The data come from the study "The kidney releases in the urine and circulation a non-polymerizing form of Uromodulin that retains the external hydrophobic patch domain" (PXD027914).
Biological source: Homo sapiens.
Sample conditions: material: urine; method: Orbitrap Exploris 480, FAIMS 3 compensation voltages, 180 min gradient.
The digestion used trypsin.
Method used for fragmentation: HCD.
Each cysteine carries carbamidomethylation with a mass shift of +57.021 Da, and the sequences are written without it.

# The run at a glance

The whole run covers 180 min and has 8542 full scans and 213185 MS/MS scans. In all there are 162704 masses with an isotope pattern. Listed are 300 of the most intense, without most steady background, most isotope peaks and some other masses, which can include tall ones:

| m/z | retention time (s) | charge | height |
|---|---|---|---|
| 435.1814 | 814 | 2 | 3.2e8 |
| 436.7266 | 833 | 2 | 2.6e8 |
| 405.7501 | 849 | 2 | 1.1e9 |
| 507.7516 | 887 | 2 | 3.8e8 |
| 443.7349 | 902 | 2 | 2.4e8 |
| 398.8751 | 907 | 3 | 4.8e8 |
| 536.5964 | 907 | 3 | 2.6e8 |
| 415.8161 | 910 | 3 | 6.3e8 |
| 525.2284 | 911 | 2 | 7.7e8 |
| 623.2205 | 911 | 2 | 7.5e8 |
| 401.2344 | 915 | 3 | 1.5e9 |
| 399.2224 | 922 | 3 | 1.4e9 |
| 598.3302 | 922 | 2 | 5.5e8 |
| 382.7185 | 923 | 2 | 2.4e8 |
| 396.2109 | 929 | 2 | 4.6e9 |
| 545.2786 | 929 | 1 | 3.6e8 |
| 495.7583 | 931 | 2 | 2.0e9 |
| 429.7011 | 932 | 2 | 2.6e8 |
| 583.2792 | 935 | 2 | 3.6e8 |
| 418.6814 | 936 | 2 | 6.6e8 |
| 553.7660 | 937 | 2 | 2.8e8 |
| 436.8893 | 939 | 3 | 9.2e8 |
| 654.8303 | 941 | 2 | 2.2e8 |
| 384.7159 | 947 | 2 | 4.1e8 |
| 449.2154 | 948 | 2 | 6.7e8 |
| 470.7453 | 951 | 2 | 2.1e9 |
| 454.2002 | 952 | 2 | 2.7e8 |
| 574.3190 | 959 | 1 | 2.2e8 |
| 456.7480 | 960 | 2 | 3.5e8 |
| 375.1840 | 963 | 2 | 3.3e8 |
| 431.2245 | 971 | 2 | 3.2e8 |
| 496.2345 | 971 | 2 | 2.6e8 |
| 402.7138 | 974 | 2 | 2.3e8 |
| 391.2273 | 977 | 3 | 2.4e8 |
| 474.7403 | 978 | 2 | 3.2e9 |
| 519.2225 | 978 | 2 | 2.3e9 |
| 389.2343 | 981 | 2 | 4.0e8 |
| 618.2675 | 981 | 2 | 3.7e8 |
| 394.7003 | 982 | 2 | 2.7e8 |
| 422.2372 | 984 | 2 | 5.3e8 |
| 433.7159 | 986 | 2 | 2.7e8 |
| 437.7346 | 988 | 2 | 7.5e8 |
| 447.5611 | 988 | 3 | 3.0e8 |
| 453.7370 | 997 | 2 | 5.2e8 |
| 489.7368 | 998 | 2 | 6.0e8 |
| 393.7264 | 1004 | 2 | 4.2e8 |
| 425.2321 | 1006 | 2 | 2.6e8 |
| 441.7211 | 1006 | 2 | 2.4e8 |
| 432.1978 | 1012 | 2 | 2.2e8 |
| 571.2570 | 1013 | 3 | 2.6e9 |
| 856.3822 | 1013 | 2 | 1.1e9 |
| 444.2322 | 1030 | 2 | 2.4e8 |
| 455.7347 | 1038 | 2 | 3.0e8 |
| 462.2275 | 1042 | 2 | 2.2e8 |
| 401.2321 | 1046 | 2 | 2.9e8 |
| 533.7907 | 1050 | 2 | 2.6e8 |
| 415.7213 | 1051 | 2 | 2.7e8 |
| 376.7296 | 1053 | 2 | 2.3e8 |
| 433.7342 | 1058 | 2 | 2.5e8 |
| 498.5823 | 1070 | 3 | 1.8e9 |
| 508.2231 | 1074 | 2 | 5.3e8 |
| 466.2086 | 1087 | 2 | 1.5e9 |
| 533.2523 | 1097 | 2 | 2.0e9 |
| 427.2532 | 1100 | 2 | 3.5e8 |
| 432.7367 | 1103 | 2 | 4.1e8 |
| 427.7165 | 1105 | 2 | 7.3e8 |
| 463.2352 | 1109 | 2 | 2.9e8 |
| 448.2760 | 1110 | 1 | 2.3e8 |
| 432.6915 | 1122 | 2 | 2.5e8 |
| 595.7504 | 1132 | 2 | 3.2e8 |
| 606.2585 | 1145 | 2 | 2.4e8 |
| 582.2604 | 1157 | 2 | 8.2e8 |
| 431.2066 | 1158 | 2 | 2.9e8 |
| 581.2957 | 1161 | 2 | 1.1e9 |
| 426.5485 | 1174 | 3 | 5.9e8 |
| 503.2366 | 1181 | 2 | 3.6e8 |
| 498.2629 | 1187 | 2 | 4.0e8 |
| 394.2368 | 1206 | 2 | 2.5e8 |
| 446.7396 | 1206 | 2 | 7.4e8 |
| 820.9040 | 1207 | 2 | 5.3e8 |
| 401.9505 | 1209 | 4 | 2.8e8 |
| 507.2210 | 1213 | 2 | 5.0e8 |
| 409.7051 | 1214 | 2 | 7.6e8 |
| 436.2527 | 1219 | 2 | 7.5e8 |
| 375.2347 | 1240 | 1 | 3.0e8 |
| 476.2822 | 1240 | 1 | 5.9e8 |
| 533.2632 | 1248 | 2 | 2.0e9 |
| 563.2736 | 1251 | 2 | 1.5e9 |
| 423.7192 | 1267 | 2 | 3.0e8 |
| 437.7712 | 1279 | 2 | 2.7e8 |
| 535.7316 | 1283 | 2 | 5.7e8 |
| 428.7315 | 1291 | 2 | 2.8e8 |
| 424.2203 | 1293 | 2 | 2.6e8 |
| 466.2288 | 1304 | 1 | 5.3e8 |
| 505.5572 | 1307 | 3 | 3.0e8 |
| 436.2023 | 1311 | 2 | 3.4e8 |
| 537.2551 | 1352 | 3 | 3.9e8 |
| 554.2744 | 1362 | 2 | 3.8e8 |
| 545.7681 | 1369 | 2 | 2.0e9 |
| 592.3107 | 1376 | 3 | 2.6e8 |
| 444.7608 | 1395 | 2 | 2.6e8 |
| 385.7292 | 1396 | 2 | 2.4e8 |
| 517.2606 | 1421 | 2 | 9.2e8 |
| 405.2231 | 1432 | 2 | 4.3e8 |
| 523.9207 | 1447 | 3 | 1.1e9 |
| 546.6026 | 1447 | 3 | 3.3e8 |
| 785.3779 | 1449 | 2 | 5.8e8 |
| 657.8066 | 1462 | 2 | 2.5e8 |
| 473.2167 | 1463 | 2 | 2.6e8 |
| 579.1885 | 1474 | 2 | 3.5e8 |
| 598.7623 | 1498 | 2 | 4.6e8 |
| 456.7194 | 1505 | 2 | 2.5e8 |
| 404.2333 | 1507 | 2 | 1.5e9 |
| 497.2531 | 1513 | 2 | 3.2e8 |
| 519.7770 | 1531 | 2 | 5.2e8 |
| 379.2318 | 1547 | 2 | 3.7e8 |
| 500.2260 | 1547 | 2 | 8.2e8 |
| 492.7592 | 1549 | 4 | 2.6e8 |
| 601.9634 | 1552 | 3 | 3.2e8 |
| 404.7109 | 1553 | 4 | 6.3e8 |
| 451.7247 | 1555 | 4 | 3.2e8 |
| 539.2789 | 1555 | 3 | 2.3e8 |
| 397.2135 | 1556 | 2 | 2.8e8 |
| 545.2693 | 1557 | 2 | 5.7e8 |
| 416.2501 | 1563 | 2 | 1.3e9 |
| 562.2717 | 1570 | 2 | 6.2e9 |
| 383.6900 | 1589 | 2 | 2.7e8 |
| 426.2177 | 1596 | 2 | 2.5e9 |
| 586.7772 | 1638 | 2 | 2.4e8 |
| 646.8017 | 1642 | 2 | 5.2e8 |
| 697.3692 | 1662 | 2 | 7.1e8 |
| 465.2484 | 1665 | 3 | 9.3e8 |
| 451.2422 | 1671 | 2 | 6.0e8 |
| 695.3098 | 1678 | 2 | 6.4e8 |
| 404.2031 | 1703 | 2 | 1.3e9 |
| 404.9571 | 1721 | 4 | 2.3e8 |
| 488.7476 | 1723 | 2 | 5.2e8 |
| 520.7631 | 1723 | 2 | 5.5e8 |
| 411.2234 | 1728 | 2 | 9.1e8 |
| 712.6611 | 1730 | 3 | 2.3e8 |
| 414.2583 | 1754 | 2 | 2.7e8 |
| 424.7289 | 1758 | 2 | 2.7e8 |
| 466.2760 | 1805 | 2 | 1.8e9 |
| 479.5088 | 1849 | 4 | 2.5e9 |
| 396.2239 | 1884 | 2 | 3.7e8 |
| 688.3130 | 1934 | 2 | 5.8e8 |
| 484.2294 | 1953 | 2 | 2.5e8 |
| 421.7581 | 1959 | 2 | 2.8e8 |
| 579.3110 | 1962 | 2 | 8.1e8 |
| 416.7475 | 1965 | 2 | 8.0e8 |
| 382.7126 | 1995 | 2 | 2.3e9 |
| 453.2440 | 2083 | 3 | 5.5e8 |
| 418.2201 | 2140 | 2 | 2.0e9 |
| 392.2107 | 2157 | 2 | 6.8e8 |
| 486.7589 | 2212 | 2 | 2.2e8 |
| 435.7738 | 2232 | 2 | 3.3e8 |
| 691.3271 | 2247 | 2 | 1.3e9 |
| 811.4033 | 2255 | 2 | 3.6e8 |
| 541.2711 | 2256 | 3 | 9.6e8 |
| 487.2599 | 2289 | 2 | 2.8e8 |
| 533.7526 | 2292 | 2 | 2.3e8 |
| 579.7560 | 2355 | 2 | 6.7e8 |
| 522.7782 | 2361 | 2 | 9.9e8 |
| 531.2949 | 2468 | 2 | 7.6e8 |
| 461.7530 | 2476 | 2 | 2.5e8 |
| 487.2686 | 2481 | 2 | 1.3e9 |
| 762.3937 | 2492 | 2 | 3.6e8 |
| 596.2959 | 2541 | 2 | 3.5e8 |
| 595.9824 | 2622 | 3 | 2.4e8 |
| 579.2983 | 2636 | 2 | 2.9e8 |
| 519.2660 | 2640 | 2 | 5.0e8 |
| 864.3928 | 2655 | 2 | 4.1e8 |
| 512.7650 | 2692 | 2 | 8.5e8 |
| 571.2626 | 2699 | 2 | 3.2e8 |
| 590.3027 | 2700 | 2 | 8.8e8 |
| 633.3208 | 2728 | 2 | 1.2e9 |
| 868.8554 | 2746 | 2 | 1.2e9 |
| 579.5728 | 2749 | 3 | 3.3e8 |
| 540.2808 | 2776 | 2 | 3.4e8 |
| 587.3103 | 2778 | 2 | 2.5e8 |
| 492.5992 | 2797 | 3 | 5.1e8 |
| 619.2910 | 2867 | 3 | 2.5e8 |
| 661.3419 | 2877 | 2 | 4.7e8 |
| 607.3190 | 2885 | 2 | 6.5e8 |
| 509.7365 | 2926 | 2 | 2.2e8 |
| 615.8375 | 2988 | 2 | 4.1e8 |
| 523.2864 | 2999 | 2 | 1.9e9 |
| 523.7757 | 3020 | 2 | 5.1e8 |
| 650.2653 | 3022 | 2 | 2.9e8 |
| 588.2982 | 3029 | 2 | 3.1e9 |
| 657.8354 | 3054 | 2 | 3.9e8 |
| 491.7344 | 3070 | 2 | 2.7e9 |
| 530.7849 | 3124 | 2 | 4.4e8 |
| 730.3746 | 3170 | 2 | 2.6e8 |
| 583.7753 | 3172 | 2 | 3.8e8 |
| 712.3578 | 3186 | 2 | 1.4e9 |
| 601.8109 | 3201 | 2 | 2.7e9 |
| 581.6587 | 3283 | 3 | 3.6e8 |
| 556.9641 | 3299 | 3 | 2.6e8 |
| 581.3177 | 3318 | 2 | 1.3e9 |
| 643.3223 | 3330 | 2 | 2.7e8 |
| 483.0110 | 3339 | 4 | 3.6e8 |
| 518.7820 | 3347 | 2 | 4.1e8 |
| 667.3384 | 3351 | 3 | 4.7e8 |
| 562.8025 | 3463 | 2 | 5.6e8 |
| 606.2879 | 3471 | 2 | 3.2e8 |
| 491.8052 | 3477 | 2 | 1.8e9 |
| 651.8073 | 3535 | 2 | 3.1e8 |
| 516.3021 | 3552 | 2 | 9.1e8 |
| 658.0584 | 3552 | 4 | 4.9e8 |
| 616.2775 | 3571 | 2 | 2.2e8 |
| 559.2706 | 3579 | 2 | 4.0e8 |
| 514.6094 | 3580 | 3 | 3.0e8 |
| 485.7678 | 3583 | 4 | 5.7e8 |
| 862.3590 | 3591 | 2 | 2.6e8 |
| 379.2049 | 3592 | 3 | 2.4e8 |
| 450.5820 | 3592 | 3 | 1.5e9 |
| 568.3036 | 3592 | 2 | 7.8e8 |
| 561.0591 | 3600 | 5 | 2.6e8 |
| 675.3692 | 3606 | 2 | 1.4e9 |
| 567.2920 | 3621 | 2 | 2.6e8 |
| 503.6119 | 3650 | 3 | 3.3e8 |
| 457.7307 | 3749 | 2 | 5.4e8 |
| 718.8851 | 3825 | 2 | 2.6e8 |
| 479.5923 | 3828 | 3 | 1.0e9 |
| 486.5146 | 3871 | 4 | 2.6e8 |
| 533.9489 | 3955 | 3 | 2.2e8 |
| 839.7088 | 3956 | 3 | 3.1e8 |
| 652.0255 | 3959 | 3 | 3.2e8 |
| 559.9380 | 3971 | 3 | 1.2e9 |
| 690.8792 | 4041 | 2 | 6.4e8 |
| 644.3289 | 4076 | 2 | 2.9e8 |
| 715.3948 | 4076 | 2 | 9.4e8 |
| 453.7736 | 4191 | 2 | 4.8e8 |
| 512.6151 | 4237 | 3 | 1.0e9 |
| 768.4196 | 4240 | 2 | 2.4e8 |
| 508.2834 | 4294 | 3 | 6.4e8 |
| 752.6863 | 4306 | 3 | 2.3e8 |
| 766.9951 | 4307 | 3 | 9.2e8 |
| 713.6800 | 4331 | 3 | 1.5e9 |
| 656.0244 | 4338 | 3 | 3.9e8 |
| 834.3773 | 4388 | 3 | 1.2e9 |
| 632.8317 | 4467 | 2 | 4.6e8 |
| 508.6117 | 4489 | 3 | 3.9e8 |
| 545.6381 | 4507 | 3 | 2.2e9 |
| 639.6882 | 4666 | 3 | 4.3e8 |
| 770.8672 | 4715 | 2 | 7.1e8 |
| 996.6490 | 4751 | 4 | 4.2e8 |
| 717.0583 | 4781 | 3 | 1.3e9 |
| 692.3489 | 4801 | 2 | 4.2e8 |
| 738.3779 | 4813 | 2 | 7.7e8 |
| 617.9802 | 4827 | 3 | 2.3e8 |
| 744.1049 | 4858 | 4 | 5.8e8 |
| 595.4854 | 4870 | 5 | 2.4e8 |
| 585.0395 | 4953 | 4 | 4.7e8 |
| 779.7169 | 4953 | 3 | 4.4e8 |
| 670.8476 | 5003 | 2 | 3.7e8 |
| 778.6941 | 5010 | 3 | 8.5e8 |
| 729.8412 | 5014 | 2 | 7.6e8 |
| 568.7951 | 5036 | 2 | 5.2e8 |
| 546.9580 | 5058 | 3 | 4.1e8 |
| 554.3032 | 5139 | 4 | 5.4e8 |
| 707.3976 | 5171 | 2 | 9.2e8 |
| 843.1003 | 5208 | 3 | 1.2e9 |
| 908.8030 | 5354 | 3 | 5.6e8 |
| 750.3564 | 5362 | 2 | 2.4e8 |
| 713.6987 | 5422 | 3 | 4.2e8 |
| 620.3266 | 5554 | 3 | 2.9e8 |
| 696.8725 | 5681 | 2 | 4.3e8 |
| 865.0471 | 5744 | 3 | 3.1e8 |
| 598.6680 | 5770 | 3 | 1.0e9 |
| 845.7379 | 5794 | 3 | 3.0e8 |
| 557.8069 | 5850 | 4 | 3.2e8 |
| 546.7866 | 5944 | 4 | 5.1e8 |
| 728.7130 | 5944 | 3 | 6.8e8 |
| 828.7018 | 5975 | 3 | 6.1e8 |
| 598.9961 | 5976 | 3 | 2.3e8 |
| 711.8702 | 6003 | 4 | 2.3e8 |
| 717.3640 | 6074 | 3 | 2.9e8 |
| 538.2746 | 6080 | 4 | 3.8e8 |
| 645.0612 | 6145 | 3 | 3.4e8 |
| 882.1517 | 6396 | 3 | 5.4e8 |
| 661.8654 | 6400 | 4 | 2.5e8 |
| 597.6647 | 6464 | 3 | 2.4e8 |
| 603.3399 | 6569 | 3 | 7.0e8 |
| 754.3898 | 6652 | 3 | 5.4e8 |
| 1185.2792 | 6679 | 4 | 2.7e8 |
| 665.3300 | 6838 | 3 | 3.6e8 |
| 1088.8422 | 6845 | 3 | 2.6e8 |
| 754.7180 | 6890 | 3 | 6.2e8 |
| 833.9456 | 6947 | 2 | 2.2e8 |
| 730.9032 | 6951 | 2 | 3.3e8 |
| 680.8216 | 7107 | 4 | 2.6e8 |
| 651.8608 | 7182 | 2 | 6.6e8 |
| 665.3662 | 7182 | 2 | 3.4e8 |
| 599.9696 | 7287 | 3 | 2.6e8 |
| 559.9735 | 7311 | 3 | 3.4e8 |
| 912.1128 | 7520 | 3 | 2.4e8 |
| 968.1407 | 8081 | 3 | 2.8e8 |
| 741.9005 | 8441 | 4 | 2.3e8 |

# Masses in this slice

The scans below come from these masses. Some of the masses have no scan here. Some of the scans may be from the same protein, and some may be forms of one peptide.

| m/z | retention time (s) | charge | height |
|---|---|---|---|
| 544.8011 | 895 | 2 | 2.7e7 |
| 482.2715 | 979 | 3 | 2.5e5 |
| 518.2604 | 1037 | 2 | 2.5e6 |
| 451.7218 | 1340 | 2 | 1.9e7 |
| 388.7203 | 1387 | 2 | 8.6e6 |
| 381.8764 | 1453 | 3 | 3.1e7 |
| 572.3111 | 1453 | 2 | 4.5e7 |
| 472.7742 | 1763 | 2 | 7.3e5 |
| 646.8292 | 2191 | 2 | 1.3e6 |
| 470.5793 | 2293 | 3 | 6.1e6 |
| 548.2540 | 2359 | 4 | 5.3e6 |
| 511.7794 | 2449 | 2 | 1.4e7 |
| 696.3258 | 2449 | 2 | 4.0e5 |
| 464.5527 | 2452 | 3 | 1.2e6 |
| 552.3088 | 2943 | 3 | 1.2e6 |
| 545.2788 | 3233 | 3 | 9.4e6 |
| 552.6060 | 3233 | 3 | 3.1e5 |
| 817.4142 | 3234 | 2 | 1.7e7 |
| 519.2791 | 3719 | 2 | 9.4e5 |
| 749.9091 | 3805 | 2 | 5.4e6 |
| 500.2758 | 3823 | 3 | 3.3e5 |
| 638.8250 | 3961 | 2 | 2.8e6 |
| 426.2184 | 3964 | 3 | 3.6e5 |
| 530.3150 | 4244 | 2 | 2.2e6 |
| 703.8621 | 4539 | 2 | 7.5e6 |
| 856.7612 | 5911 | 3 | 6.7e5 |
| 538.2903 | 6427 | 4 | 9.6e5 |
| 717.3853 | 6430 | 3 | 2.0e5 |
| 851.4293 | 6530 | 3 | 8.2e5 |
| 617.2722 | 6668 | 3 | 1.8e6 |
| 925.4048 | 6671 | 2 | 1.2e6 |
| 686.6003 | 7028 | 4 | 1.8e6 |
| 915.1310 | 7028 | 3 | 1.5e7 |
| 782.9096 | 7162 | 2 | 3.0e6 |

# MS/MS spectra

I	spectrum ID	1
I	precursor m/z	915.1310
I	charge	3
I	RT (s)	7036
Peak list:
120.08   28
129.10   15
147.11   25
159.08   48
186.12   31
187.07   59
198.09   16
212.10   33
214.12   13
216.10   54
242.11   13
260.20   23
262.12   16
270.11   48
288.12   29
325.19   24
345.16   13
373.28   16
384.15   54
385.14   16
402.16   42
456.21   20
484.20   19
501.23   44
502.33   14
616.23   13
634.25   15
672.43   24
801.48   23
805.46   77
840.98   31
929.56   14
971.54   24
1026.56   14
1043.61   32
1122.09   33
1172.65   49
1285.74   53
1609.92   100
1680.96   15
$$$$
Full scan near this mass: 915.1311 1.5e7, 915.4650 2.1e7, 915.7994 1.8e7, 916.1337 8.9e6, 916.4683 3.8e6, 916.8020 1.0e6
Explained peaks: {"y1": 147.11, "y2": 260.20, "y3": 373.28, "y4": 502.33, "y6": 672.43, "y7": 801.48, "y8": 929.56, "y9": 1043.61, "y10": 1172.65, "y11": 1285.74, "y14": 1609.92, "y14++": 805.46, "y15": 1680.96, "y15++": 840.98, "y18++": 971.54, "y21++": 1122.09, "b2": 187.07, "b3": 288.12, "b4": 402.16, "b5": 501.23, "y1-H2O": 129.10, "b3-H2O": 270.11, "b4-H2O": 384.15, "b4-NH3": 385.14, "b5-NH3": 484.20, "a2": 159.08, "int(NV-CO)": 186.12, "int(TN-H2O)": 198.09, "int(PN)": 212.10, "int(NV)": 214.12, "int(TN)": 216.10, "int(GGF)": 262.12, "int(PNI)": 325.19, "immonium F": 120.08}
Possible identities:
  DATNVGDEGGFAPNILENKEGLELLK (99%)
From: Alpha-enolase (ENO1, P06733)

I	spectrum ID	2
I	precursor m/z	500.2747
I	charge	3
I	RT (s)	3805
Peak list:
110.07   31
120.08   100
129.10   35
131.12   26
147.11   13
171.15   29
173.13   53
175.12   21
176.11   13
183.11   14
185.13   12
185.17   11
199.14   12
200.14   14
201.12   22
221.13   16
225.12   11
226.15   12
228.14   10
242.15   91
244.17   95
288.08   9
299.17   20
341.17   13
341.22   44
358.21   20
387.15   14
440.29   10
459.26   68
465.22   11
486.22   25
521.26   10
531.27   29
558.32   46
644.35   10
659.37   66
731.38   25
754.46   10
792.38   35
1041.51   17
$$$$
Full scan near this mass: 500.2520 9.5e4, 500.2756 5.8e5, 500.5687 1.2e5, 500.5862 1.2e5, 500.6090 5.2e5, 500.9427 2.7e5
Explained peaks: {"y1": 147.11, "y2": 244.17, "y3": 358.21, "y4": 459.26, "y5": 558.32, "y6": 659.37, "b2": 242.15, "b3": 341.22, "b4": 440.29, "y1-H2O": 129.10, "y2-H2O": 226.15, "y4-H2O++": 221.13, "y7-H2O": 754.46, "y10-H2O": 1041.51, "y10-H2O++": 521.26, "b2-NH3": 225.12, "int(VV-CO)": 171.15, "int(TV-CO)": 173.13, "int(TV-H2O)": 183.11, "int(VV)": 199.14, "int(QV-CO)": 200.14, "int(TV)": 201.12, "int(QV)": 228.14, "int(GDD)": 288.08, "int(VGDD)": 387.15}
Possible identities:
  IQVVGDDLTVTNPK (99%)
From: Alpha-enolase (ENO1, P06733)

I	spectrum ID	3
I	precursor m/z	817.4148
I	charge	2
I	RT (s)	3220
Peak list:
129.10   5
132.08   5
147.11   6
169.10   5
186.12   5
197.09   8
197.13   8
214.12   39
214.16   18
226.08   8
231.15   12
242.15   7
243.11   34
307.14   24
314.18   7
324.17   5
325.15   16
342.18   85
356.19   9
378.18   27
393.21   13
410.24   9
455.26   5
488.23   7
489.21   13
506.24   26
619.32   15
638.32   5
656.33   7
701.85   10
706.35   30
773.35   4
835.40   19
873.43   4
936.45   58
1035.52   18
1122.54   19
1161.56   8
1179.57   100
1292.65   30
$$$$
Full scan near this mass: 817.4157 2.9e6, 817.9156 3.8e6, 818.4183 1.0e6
Explained peaks: {"y1": 147.11, "y2": 307.14, "y3": 378.18, "y4": 506.24, "y5": 619.32, "y6": 706.35, "y7": 835.40, "y8": 936.45, "y9": 1035.52, "y10": 1122.54, "y11": 1179.57, "y12": 1292.65, "b2": 214.12, "b3": 342.18, "b4": 455.26, "y1-H2O": 129.10, "y4-H2O": 488.23, "y4-NH3": 489.21, "y11-H2O": 1161.56, "y12-NH3++": 638.32, "y13-H2O++": 701.85, "b2-NH3": 197.09, "b3-H2O": 324.17, "b3-NH3": 325.15, "a2": 186.12, "a3": 314.18, "int(QI-CO)": 214.16, "int(QI)": 242.15, "int(NQ)": 243.11, "int(NQI)": 356.19}
Possible identities:
  VNQIGSVTESLQACK (95%)
From: Alpha-enolase (ENO1, P06733) (or a close relative)

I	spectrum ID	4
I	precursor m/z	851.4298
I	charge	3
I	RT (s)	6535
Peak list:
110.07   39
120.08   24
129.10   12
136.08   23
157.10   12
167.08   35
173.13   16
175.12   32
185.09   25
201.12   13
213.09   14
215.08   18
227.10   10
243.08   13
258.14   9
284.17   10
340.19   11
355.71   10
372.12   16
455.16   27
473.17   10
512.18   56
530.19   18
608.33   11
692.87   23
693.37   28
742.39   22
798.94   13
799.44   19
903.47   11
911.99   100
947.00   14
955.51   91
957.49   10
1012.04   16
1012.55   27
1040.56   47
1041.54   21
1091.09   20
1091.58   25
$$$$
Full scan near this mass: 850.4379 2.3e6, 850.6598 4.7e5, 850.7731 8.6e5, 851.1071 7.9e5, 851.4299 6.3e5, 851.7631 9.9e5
Explained peaks: {"y1": 175.12, "y6++": 355.71, "y11++": 692.87, "y12++": 742.39, "y13++": 798.94, "y15++": 911.99, "y16++": 955.51, "y17++": 1012.04, "y18++": 1040.56, "y19++": 1091.09, "b2": 243.08, "b3": 372.12, "b4": 473.17, "b5": 530.19, "y6-NH3": 693.37, "y15-NH3++": 903.47, "y16-NH3++": 947.00, "b4-H2O": 455.16, "b5-H2O": 512.18, "a2": 215.08, "int(SP-CO)": 157.10, "int(SP-H2O)": 167.08, "int(LS-CO)": 173.13, "int(SP)": 185.09, "int(LS)": 201.12, "int(PE)": 227.10, "int(GLS)": 258.14, "int(PEI)": 340.19, "immonium H": 110.07, "immonium F": 120.08, "immonium Y": 136.08, "y13++ 13C": 799.44, "y17++ 13C": 1012.55}
Possible identities:
  (pyro)-QMETGLSPEIVHFNLYPQPGRR (99%)
From: Endoplasmic reticulum mannosyl-oligosaccharide 1,2-alpha-mannosidase (MAN1B1, Q9UKM7)

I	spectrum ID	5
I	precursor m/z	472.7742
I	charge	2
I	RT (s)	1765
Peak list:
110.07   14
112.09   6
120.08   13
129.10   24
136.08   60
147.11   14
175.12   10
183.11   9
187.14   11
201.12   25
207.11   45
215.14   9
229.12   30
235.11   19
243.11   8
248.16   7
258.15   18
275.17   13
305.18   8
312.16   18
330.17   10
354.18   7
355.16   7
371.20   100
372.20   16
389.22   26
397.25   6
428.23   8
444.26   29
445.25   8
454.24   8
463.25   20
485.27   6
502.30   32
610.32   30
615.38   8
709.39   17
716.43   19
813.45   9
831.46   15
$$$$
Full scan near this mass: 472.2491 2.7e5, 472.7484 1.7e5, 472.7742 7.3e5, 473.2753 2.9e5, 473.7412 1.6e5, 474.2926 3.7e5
Explained peaks: {"y1": 147.11, "y2": 275.17, "y3": 389.22, "y4": 502.30, "y5": 615.38, "y6": 716.43, "y7": 831.46, "b2": 229.12, "b3": 330.17, "y1-H2O": 129.10, "y2-NH3": 258.15, "y3-H2O": 371.20, "y4-NH3": 485.27, "y7-H2O": 813.45, "b3-H2O": 312.16, "a2": 201.12}
Possible identities:
  IDTIINQK (99%)
From: ATP synthase F(1) complex subunit alpha, mitochondrial (ATP5F1A, P25705)

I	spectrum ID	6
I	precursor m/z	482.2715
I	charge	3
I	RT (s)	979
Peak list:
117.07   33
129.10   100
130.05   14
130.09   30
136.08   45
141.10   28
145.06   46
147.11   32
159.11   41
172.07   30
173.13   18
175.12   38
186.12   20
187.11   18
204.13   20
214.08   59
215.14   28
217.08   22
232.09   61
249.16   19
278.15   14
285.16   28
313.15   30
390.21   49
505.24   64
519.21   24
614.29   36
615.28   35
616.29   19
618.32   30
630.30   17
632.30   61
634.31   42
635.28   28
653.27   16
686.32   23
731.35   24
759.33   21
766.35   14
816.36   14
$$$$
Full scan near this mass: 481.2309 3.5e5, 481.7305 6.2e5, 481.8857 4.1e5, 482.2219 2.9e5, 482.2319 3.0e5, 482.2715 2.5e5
Explained peaks: {"y1": 147.11, "y1-H2O": 129.10, "y1-NH3": 130.09}
Possible identities:
  KLNVTEQEKIDK (45%)
From: Alpha-enolase (ENO1, P06733), if the peptide is right

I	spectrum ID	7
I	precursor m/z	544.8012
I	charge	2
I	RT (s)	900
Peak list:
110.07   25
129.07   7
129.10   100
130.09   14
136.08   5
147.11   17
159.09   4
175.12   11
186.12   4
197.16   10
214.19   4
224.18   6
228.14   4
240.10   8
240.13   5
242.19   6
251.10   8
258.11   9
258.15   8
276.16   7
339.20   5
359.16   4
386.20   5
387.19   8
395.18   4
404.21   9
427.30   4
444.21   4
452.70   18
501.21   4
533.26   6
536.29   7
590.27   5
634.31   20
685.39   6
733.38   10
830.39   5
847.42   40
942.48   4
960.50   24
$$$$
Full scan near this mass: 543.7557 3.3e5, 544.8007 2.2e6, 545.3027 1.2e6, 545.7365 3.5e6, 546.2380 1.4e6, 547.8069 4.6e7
Explained peaks: {"y1": 147.11, "y2": 276.16, "y3": 404.21, "y4": 533.26, "y5": 634.31, "y6": 733.38, "y7": 847.42, "y8": 960.50, "b2": 242.19, "b6": 685.39, "y1-H2O": 129.10, "y1-NH3": 130.09, "y2-H2O": 258.15, "y3-H2O": 386.20, "y3-NH3": 387.19, "y7-NH3": 830.39, "b2-H2O": 224.18, "b3-NH3": 339.20, "a2": 214.19, "p-NH3++": 536.29, "int(LN)": 228.14, "int(EQ-H2O)": 240.10, "int(EQ)": 258.11, "int(TEQ)": 359.16, "int(NVTE)": 444.21}
Possible identities:
  KLNVTEQEK (99%)
From: Alpha-enolase (ENO1, P06733)

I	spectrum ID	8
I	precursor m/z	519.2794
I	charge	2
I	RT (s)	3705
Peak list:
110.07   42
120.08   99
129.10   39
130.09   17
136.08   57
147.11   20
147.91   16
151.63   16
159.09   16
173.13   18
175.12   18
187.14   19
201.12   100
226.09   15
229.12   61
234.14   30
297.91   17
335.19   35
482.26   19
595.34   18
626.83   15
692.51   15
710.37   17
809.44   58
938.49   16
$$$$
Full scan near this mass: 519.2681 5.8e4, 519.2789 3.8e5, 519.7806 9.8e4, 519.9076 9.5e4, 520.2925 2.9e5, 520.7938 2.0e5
Explained peaks: {"y1": 147.11, "y2": 234.14, "y3": 335.19, "y4": 482.26, "y5": 595.34, "y6": 710.37, "y7": 809.44, "y8": 938.49, "b2": 229.12, "y1-H2O": 129.10, "y1-NH3": 130.09, "a2": 201.12, "immonium F": 120.08}
Possible identities:
  VEVDLFTSK (99%)
From: Alpha-enolase (ENO1, P06733)

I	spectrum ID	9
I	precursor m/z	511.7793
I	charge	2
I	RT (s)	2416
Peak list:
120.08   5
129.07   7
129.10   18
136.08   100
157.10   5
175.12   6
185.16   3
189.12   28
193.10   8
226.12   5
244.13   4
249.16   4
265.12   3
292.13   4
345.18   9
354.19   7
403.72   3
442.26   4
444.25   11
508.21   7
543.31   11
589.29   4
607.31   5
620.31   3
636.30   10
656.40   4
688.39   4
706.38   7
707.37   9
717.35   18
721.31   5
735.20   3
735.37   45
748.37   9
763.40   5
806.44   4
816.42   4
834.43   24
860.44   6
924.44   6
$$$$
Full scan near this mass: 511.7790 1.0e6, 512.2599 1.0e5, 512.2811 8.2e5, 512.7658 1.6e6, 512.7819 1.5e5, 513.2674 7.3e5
Explained peaks: {"y2": 189.12, "b2": 129.07, "b3": 292.13, "b5": 508.21, "b6": 636.30, "b7": 735.37, "b8": 834.43, "b7-H2O": 717.35, "b8-H2O": 816.42, "a7": 707.37, "a8": 806.44, "int(DK)": 244.13, "int(YT)": 265.12, "int(TDK)": 345.18, "int(TDKV)": 444.25, "immonium Y": 136.08}
Possible identities:
  AGYTDKVVIG (99%)
From: Alpha-enolase (ENO1, P06733)

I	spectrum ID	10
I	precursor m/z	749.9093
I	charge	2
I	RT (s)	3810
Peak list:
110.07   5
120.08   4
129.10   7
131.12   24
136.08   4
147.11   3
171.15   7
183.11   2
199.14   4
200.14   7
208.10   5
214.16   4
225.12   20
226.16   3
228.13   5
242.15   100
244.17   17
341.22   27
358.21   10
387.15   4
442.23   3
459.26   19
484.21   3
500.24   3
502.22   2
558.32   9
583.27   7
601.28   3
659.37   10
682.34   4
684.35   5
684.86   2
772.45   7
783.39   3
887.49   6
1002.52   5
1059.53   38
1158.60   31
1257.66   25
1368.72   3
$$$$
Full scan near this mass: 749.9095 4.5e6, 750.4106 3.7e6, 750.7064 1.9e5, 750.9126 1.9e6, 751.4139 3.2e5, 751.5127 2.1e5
The same neutral mass as scan 2, at another charge and at about the same time. Recurring here: scan 2's b2, b3, y1, y2, y3, y4, y5 and y6.
Explained peaks: {"y1": 147.11, "y2": 244.17, "y3": 358.21, "y4": 459.26, "y5": 558.32, "y6": 659.37, "y7": 772.45, "y8": 887.49, "y9": 1002.52, "y10": 1059.53, "y11": 1158.60, "y12": 1257.66, "b2": 242.15, "b3": 341.22, "y1-H2O": 129.10, "y2-H2O": 226.16, "y4-NH3": 442.23, "b2-NH3": 225.12, "a2": 214.16, "int(VV-CO)": 171.15, "int(VV)": 199.14, "int(QV-CO)": 200.14, "int(QV)": 228.13, "int(VGDD)": 387.15}
Possible identities:
  IQVVGDDLTVTNPK (99%)
From: Alpha-enolase (ENO1, P06733)

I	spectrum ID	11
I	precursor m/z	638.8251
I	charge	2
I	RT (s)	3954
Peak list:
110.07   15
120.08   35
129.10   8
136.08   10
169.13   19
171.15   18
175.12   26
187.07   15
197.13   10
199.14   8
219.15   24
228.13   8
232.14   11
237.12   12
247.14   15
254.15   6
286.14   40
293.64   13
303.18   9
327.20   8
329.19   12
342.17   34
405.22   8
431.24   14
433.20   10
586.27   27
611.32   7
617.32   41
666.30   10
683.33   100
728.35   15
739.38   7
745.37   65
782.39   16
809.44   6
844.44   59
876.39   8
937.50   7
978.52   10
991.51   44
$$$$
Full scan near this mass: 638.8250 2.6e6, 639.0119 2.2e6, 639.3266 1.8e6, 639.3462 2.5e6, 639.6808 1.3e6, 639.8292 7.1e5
Explained peaks: {"y1": 175.12, "y2": 303.18, "y3": 431.24, "y4": 617.32, "y5": 745.37, "y6": 844.44, "y7": 991.51, "b2": 187.07, "b3": 286.14, "b4": 433.20, "y5-NH3": 728.35, "a4": 405.22, "int(VF-CO)": 219.15, "int(VQ)": 228.13, "int(VF)": 247.14, "immonium F": 120.08}
Possible identities:
  ADVFVQWQQR (99%)

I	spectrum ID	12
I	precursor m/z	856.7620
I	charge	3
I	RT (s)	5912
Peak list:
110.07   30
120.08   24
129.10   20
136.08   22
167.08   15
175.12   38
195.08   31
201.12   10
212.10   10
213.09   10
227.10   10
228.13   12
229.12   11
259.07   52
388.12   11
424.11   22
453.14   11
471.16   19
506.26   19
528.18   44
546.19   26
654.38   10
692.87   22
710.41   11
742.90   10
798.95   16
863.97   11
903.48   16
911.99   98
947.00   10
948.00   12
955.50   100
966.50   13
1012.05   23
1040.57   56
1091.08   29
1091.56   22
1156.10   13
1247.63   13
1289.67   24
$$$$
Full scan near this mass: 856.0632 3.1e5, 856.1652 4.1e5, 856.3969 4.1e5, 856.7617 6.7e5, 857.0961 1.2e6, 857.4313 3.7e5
Compared with scan 4, the neutral mass is about 16.00 Da heavier. Recurring here: that scan's y1, y11++, y13++, y15++, y16++, y17++, y18++ and y19++. Shifted by that mass: scan 4's b2 to 259.07, b3 to 388.12, b5 to 546.19.
Explained peaks: {"y1": 175.12, "y6": 710.41, "y11++": 692.87, "y13++": 798.95, "y15++": 911.99, "y16++": 955.50, "y17++": 1012.05, "y18++": 1040.57, "y19++": 1091.08, "b2": 259.07, "b3": 388.12, "b5": 546.19, "y15-NH3++": 903.48, "y16-NH3++": 947.00, "b2-CH4SO": 195.08, "b4-H2O": 471.16, "b5-H2O": 528.18, "int(LS)": 201.12, "int(PE)": 227.10, "int(NL)": 228.13, "immonium H": 110.07, "immonium F": 120.08, "immonium Y": 136.08}
Possible identities:
  (pyro)-QM(ox)ETGLSPEIVHFNLYPQPGRR (90%)
From: Endoplasmic reticulum mannosyl-oligosaccharide 1,2-alpha-mannosidase (MAN1B1, Q9UKM7)

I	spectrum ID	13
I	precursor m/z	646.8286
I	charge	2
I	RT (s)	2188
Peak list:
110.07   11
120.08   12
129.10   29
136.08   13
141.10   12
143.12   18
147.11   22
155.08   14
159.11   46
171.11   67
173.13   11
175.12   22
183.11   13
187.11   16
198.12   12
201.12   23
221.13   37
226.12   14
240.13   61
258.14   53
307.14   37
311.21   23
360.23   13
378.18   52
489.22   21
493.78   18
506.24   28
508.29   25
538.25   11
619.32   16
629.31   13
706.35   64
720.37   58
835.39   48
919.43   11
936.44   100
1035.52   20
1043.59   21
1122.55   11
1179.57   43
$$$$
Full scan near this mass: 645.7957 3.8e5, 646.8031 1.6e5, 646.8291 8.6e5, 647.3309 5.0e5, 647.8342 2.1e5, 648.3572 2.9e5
Explained peaks: {"y1": 147.11, "y2": 307.14, "y3": 378.18, "y4": 506.24, "y5": 619.32, "y6": 706.35, "y7": 835.39, "y8": 936.44, "y9": 1035.52, "y10": 1122.55, "y11": 1179.57, "b2": 171.11, "b3": 258.14, "y1-H2O": 129.10, "y4-NH3": 489.22, "y8-NH3": 919.43, "b3-H2O": 240.13, "a2": 143.12, "int(SV-CO)": 159.11, "int(VT-CO)": 173.13, "int(VT-H2O)": 183.11, "int(SV)": 187.11, "int(VT)": 201.12}
Possible identities:
  IGSVTESIQACK (50%)
  IGSVTESLQACK (50%)
These differ only by I and L, which have the same mass.
From: Alpha-enolase (ENO1, P06733) (or a close relative)

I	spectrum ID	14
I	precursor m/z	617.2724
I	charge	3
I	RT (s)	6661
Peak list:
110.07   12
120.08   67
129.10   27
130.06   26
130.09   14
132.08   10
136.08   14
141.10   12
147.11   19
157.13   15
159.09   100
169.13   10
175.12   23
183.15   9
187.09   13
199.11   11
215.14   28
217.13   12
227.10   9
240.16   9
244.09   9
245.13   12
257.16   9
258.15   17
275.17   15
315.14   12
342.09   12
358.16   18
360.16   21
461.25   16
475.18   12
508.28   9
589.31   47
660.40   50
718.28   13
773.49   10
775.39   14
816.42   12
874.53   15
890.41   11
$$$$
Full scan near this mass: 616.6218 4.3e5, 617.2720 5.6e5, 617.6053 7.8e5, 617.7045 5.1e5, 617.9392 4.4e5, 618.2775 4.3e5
Explained peaks: {"y1": 147.11, "y2": 275.17, "y3": 461.25, "y5": 589.31, "y6": 775.39, "y7": 890.41, "b3": 358.16, "y1-H2O": 129.10, "y1-NH3": 130.09, "y2-H2O": 257.16, "y2-NH3": 258.15, "a2": 215.14, "int(PF-CO)": 217.13, "int(DQ)": 244.09, "int(PF)": 245.13, "int(WQ)": 315.14, "int(DPF)": 360.16, "int(DPFD)": 475.18, "immonium F": 120.08, "immonium W": 159.09}
Possible identities:
  IEDPFDQDDWGAWQK (99%)
From: Alpha-enolase (ENO1, P06733)

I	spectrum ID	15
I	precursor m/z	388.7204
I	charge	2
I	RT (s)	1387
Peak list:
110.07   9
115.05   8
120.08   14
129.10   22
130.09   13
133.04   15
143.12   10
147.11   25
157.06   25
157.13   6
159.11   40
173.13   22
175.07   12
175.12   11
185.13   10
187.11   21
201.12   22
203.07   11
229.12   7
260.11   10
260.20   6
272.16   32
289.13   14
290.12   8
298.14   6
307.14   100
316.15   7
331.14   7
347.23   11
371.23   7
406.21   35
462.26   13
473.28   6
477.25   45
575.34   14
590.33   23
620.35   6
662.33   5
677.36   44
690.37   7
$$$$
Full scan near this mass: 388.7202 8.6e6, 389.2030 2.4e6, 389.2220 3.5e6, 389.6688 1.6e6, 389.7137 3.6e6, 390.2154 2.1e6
Explained peaks: {"y1": 147.11, "y2": 307.14, "y3": 406.21, "y4": 477.25, "y5": 590.33, "y6": 677.36, "b2": 187.11, "b4": 371.23, "y1-H2O": 129.10, "y1-NH3": 130.09, "y2-H2O": 289.13, "y2-NH3": 290.12, "a2": 159.11, "int(LA-CO)": 157.13, "int(SL-CO)": 173.13, "int(LA)": 185.13, "int(SL)": 201.12, "int(VC)": 260.11, "int(SLA)": 272.16, "int(AVC)": 331.14, "immonium C(cam)": 133.04}
Possible identities:
  VSLAVCK (99%)
From: Alpha-enolase (ENO1, P06733) (or a close relative)

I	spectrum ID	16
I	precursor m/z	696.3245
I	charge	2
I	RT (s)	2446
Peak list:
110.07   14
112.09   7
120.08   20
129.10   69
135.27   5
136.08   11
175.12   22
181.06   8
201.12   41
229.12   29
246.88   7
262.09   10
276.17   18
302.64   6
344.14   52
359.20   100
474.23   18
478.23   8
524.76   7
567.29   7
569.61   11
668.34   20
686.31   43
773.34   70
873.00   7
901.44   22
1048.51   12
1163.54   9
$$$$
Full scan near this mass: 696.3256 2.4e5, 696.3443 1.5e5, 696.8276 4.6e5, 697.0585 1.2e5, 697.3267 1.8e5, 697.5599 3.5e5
Explained peaks: {"y1": 175.12, "y3": 359.20, "y4": 474.23, "y6": 686.31, "y7": 773.34, "y8": 901.44, "y9": 1048.51, "y9++": 524.76, "y10": 1163.54, "b2": 229.12, "b3": 344.14, "a2": 201.12, "int(FK)": 276.17, "int(DFKS)": 478.23, "immonium R-NH3": 112.09, "immonium F": 120.08}
Possible identities:
  DLDFKSPDDPSR (99%)
From: Alpha-enolase (ENO1, P06733)

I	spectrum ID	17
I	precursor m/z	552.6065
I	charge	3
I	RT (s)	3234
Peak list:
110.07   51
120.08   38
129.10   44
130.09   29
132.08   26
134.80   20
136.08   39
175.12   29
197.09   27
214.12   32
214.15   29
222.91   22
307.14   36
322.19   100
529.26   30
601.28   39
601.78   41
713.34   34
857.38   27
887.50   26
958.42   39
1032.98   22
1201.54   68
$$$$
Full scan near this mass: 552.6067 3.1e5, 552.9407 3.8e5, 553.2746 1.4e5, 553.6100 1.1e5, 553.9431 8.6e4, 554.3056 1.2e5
Explained peaks: {"y2": 307.14, "y7": 857.38, "y8": 958.42, "y9++": 529.26, "y11": 1201.54, "y11++": 601.28, "b2": 214.12, "y1-H2O": 129.10, "y1-NH3": 130.09, "y13-NH3++": 713.34, "b2-NH3": 197.09, "y11++ 13C": 601.78}
Possible identities:
  VNQIGSVTESIQACK with a sodium ion in place of a proton (+21.982 Da) (unlocalised) (20%)
  VNQIGSVTESLQACK with a sodium ion in place of a proton (+21.982 Da) (unlocalised) (20%)
These differ only by I and L, which have the same mass.
From: Alpha-enolase (ENO1, P06733) (or a close relative), if the peptide is right

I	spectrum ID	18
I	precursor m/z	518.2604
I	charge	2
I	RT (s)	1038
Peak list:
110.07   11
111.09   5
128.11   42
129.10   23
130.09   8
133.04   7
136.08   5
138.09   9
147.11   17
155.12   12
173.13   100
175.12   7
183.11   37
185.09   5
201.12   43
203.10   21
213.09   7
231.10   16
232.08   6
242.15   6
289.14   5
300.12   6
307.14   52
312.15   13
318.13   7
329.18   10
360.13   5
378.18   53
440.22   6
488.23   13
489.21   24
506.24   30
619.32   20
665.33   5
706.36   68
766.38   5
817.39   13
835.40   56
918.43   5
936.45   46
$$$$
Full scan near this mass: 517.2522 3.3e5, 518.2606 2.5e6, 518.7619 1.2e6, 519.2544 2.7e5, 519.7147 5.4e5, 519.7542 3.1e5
Explained peaks: {"y1": 147.11, "y2": 307.14, "y3": 378.18, "y4": 506.24, "y5": 619.32, "y6": 706.36, "y7": 835.40, "y8": 936.45, "b2": 201.12, "y1-H2O": 129.10, "y1-NH3": 130.09, "y2-H2O": 289.14, "y4-H2O": 488.23, "y4-NH3": 489.21, "y7-H2O": 817.39, "b2-H2O": 183.11, "b3-H2O": 312.15, "a2": 173.13, "int(TE-CO)": 203.10, "int(TE-H2O)": 213.09, "int(TE)": 231.10, "int(AC)": 232.08, "int(IQ)": 242.15, "int(TES-H2O)": 300.12, "int(TES)": 318.13, "int(SIQ)": 329.18, "int(QAC)": 360.13, "immonium C(cam)": 133.04}
Possible identities:
  VTESIQACK (50%)
  VTESLQACK (50%)
These differ only by I and L, which have the same mass.
From: Alpha-enolase (ENO1, P06733) (or a close relative)

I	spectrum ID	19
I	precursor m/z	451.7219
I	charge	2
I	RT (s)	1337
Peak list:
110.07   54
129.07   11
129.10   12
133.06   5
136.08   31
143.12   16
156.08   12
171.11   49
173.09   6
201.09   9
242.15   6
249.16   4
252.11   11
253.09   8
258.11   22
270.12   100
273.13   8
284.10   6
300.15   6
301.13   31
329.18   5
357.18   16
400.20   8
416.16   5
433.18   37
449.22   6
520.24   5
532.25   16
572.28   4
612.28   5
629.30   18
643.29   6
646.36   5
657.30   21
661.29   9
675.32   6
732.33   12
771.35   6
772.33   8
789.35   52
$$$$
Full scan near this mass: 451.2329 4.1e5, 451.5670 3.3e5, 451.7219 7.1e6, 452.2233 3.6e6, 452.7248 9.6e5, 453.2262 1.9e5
Explained peaks: {"y1": 133.06, "y2": 270.12, "y3": 433.18, "y4": 532.25, "y5": 661.29, "y6": 732.33, "y7": 789.35, "b2": 171.11, "b3": 242.15, "y2-H2O": 252.11, "y2-NH3": 253.09, "y3-NH3": 416.16, "y5-H2O": 643.29, "y7-NH3": 772.33, "a2": 143.12, "int(GA)": 129.07, "int(AE-CO)": 173.09, "int(AE)": 201.09, "int(GAE)": 258.11, "int(YH-CO)": 273.13, "int(AEV)": 300.15, "int(YH)": 301.13, "int(GAEV)": 357.18, "int(VYH)": 400.20, "immonium H": 110.07, "immonium Y": 136.08}
Possible identities:
  IGAEVYHN (99%)
From: Alpha-enolase (ENO1, P06733)

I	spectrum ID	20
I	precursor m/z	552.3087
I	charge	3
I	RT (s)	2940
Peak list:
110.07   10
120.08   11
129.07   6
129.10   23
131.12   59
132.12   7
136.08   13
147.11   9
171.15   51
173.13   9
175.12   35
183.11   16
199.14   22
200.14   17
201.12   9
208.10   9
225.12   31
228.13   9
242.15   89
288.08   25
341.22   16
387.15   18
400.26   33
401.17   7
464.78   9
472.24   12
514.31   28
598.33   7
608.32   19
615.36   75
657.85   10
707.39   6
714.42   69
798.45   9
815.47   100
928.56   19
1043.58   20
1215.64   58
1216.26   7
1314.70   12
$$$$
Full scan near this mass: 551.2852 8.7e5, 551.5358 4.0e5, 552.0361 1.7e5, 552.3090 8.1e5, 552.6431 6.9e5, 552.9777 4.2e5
Against scan 10, this peptide measures about 156.10 Da heavier. The peaks in common include scan 10's b2 and b3. Moved by the same mass: that scan's y2 to 400.26 (y3 here), y3 to 514.31 (y4 here), y4 to 615.36 (y5 here), y5 to 714.42 (y6 here), y6 to 815.47 (y7 here).
Explained peaks: {"y1": 175.12, "y3": 400.26, "y4": 514.31, "y5": 615.36, "y6": 714.42, "y7": 815.47, "y8": 928.56, "y8++": 464.78, "y9": 1043.58, "y11": 1215.64, "y11++": 608.32, "y12": 1314.70, "y12++": 657.85, "y13++": 707.39, "b2": 242.15, "b3": 341.22, "y5-NH3": 598.33, "y7-NH3": 798.45, "b2-NH3": 225.12, "int(VV-CO)": 171.15, "int(TV-CO)": 173.13, "int(TV-H2O)": 183.11, "int(VV)": 199.14, "int(QV-CO)": 200.14, "int(TV)": 201.12, "int(QV)": 228.13, "int(GDD)": 288.08, "int(VGDD)": 387.15, "int(GDDL)": 401.17}
Possible identities:
  IQVVGDDLTVTNPKR (99%)
From: Alpha-enolase (ENO1, P06733)

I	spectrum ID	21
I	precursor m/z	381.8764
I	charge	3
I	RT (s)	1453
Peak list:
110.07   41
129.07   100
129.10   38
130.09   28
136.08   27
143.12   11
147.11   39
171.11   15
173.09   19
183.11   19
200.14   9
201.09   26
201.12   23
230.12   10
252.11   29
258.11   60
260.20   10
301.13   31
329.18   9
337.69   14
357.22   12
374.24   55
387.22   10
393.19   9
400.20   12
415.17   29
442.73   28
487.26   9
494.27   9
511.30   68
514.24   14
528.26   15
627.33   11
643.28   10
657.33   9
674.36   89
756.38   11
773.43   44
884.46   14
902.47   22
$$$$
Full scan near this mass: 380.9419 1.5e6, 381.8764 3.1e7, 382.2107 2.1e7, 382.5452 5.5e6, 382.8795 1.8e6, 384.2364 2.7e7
Against scan 19, this peptide measures about 241.18 Da heavier. Shared peaks include scan 19's b2. Shifted by that mass: scan 19's y1 to 374.24 (y3 here), y2 to 511.30 (y4 here), y3 to 674.36 (y5 here), y4 to 773.43 (y6 here), y5 to 902.47 (y7 here).
Explained peaks: {"y1": 147.11, "y2": 260.20, "y3": 374.24, "y4": 511.30, "y5": 674.36, "y5++": 337.69, "y6": 773.43, "y6++": 387.22, "y7": 902.47, "y8++": 487.26, "b2": 171.11, "y1-H2O": 129.10, "y1-NH3": 130.09, "y3-NH3": 357.22, "y4-NH3": 494.27, "y5-NH3": 657.33, "y7-H2O": 884.46, "y7-H2O++": 442.73, "a2": 143.12, "int(GA)": 129.07, "int(AE-CO)": 173.09, "int(AE)": 201.09, "int(HN)": 252.11, "int(GAE)": 258.11, "int(YH)": 301.13, "int(VYH)": 400.20, "int(YHN)": 415.17, "int(VYHN)": 514.24, "int(YHNL)": 528.26, "immonium H": 110.07, "immonium Y": 136.08}
Possible identities:
  IGAEVYHNLK (99%)
From: Alpha-enolase (ENO1, P06733)

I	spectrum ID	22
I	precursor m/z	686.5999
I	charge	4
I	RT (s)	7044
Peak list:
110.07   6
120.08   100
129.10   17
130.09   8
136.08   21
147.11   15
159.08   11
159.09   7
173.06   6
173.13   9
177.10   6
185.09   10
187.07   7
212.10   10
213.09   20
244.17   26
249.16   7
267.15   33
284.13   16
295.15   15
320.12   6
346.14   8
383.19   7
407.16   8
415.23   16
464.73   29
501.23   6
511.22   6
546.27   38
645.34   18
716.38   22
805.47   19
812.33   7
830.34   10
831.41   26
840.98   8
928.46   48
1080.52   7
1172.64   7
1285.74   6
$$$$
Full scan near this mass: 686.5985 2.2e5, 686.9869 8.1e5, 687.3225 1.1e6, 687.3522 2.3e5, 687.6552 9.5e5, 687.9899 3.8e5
Same neutral mass as scan 1, at another charge and at about the same time. Recurring here: that scan's b2, b5, y1, y10, y11, y14++ and y15++.
Explained peaks: {"y1": 147.11, "y10": 1172.64, "y11": 1285.74, "y14++": 805.47, "y15++": 840.98, "b2": 187.07, "b5": 501.23, "y1-H2O": 129.10, "y1-NH3": 130.09, "a2": 159.08, "immonium F": 120.08}
Possible identities:
  DATNVGDEGGFAPNILENKEGLELLK (90%)
From: Alpha-enolase (ENO1, P06733)

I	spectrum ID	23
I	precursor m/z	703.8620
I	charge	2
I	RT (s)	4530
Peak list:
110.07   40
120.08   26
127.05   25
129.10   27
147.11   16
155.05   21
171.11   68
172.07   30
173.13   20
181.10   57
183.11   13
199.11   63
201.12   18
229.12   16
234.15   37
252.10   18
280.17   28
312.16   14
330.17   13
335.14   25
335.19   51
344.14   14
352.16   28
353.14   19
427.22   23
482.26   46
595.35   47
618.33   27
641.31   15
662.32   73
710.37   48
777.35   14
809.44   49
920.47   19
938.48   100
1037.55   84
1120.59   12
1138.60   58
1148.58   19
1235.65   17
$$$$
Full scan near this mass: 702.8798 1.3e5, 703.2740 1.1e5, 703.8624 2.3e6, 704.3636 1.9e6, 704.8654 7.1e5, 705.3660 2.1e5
Against scan 8, this peptide measures about 369.17 Da heavier. Shared peaks include that scan's y1, y2, y3, y4, y5, y6, y7 and y8.
Explained peaks: {"y1": 147.11, "y2": 234.15, "y3": 335.19, "y4": 482.26, "y5": 595.35, "y6": 710.37, "y7": 809.44, "y8": 938.48, "y9": 1037.55, "y10": 1138.60, "y11": 1235.65, "y11++": 618.33, "b2": 172.07, "y1-H2O": 129.10, "y8-H2O": 920.47, "y10-H2O": 1120.59, "b2-NH3": 155.05, "b3-NH3": 252.10, "b4-H2O": 352.16, "b4-NH3": 353.14, "int(PT-CO)": 171.11, "int(TV-CO)": 173.13, "int(PT-H2O)": 181.10, "int(TV-H2O)": 183.11, "int(PT)": 199.11, "int(TV)": 201.12, "int(VE)": 229.12, "int(TVE-H2O)": 312.16, "int(TVE)": 330.17, "int(EVD)": 344.14, "int(PTVE)": 427.22, "int(PTVEVD)": 641.31, "immonium F": 120.08}
Possible identities:
  GNPTVEVDLFTSK (99%)
From: Alpha-enolase (ENO1, P06733)

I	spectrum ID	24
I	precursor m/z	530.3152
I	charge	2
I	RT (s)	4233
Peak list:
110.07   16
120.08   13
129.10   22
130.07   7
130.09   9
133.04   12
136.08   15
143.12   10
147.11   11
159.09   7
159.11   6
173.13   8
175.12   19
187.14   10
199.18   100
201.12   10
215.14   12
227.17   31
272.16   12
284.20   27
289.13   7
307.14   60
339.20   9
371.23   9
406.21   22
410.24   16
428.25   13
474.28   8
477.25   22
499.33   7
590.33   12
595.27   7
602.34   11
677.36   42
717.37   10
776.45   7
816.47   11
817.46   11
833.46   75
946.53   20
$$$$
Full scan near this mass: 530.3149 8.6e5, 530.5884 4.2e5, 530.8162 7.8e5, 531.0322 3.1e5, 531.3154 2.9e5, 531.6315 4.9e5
Relative to scan 15, this peptide measures about 283.19 Da heavier. The peaks in common include that scan's y1, y2, y3, y4, y5 and y6.
Explained peaks: {"y1": 147.11, "y2": 307.14, "y3": 406.21, "y4": 477.25, "y5": 590.33, "y6": 677.36, "y8": 833.46, "y9": 946.53, "b2": 227.17, "b3": 284.20, "y1-H2O": 129.10, "y1-NH3": 130.09, "y2-H2O": 289.13, "a2": 199.18, "int(SL-CO)": 173.13, "int(SL)": 201.12, "int(SLA)": 272.16, "int(VSLA)": 371.23, "immonium C(cam)": 133.04}
Possible identities:
  ILGVSLAVCK (99%)
From: Alpha-enolase (ENO1, P06733) (or a close relative)

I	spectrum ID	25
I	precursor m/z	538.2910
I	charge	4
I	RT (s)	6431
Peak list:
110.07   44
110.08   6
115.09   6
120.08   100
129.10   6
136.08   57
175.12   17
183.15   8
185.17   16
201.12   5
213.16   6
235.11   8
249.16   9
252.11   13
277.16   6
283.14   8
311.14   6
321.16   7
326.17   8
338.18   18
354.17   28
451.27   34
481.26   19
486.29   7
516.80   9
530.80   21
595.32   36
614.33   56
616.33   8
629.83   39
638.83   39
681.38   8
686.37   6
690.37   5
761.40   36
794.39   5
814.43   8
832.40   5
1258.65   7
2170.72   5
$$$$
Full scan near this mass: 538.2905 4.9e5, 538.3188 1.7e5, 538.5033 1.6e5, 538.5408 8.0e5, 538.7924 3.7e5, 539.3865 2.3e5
Explained peaks: {"y1": 175.12, "y2": 338.18, "y3": 451.27, "y4": 614.33, "y5": 761.40, "b2": 252.11, "b8++": 481.26, "b9++": 530.80, "b10++": 595.32, "b11++": 638.83, "y2-NH3": 321.16, "b11-H2O": 1258.65, "b11-H2O++": 629.83, "b12-H2O++": 686.37, "int(TV)": 201.12, "int(YL-CO)": 249.16, "int(YL)": 277.16, "int(FY-CO)": 283.14, "int(FY)": 311.14, "immonium H": 110.07, "immonium F": 120.08, "immonium Y": 136.08}
Possible identities:
  HNLLRPETVESLFYLYR (99%)
From: Endoplasmic reticulum mannosyl-oligosaccharide 1,2-alpha-mannosidase (MAN1B1, Q9UKM7)

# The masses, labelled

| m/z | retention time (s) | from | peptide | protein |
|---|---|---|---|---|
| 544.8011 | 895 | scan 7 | KLNVTEQEK | ENO1 |
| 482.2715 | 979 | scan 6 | KLNVTEQEKIDK (only a guess) | ENO1, if the peptide is right |
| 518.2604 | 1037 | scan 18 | VTESIQACK (I or L uncertain) | ENO1 (or a close relative) |
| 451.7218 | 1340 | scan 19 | IGAEVYHN | ENO1 |
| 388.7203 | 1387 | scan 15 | VSLAVCK | ENO1 (or a close relative) |
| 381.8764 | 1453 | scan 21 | IGAEVYHNLK | ENO1 |
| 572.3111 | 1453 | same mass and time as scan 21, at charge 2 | IGAEVYHNLK | ENO1 |
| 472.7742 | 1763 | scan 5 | IDTIINQK | ATP5F1A |
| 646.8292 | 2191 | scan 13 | IGSVTESIQACK (I or L uncertain) | ENO1 (or a close relative) |
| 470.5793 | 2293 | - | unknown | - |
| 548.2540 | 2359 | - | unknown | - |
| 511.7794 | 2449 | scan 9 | AGYTDKVVIG | ENO1 |
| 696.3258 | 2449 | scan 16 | DLDFKSPDDPSR | ENO1 |
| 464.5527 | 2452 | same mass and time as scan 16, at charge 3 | DLDFKSPDDPSR | ENO1 |
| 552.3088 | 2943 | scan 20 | IQVVGDDLTVTNPKR | ENO1 |
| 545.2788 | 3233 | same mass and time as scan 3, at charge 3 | VNQIGSVTESLQACK | ENO1 (or a close relative) |
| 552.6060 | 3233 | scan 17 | VNQIGSVTESIQACK plus a sodium ion in place of a proton (+21.982 Da), site not determined (only a guess) | ENO1 (or a close relative), if the peptide is right |
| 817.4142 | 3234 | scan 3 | VNQIGSVTESLQACK | ENO1 (or a close relative) |
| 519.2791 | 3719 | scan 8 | VEVDLFTSK | ENO1 |
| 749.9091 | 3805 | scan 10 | IQVVGDDLTVTNPK | ENO1 |
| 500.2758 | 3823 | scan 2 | IQVVGDDLTVTNPK | ENO1 |
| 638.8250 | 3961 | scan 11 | ADVFVQWQQR | - |
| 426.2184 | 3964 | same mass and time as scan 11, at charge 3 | ADVFVQWQQR | - |
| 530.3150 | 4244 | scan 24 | ILGVSLAVCK | ENO1 (or a close relative) |
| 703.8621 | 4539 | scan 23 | GNPTVEVDLFTSK | ENO1 |
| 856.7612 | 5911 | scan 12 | (pyro)-QM(ox)ETGLSPEIVHFNLYPQPGRR | MAN1B1 |
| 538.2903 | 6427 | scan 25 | HNLLRPETVESLFYLYR | MAN1B1 |
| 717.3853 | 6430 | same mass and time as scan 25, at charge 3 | HNLLRPETVESLFYLYR | MAN1B1 |
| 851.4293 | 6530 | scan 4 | (pyro)-QMETGLSPEIVHFNLYPQPGRR | MAN1B1 |
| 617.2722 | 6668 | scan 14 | IEDPFDQDDWGAWQK | ENO1 |
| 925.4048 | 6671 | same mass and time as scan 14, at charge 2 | IEDPFDQDDWGAWQK | ENO1 |
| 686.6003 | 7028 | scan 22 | DATNVGDEGGFAPNILENKEGLELLK | ENO1 |
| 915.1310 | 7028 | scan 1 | DATNVGDEGGFAPNILENKEGLELLK | ENO1 |
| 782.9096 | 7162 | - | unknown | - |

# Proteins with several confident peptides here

- Scans 1, 2, 3, 7, 8, 9, 10, 13, 14, 15, 16, 18, 19, 20, 21, 22, 23 and 24: 16 peptides of Alpha-enolase (ENO1, P06733). These scans cover residues 16-28, 81-89, 111-120, 184-193, 203-228, 234-243, 258-269, 292-306, 313-327 and 344-358 of its 434 residues. 5 of the peptides could also come from a close relative. Scans 6 and 17 may belong here too.
- Scans 4, 12 and 25: 2 peptides of Endoplasmic reticulum mannosyl-oligosaccharide 1,2-alpha-mannosidase (MAN1B1, Q9UKM7). These scans cover residues 562-583 and 593-609 of its 699 residues.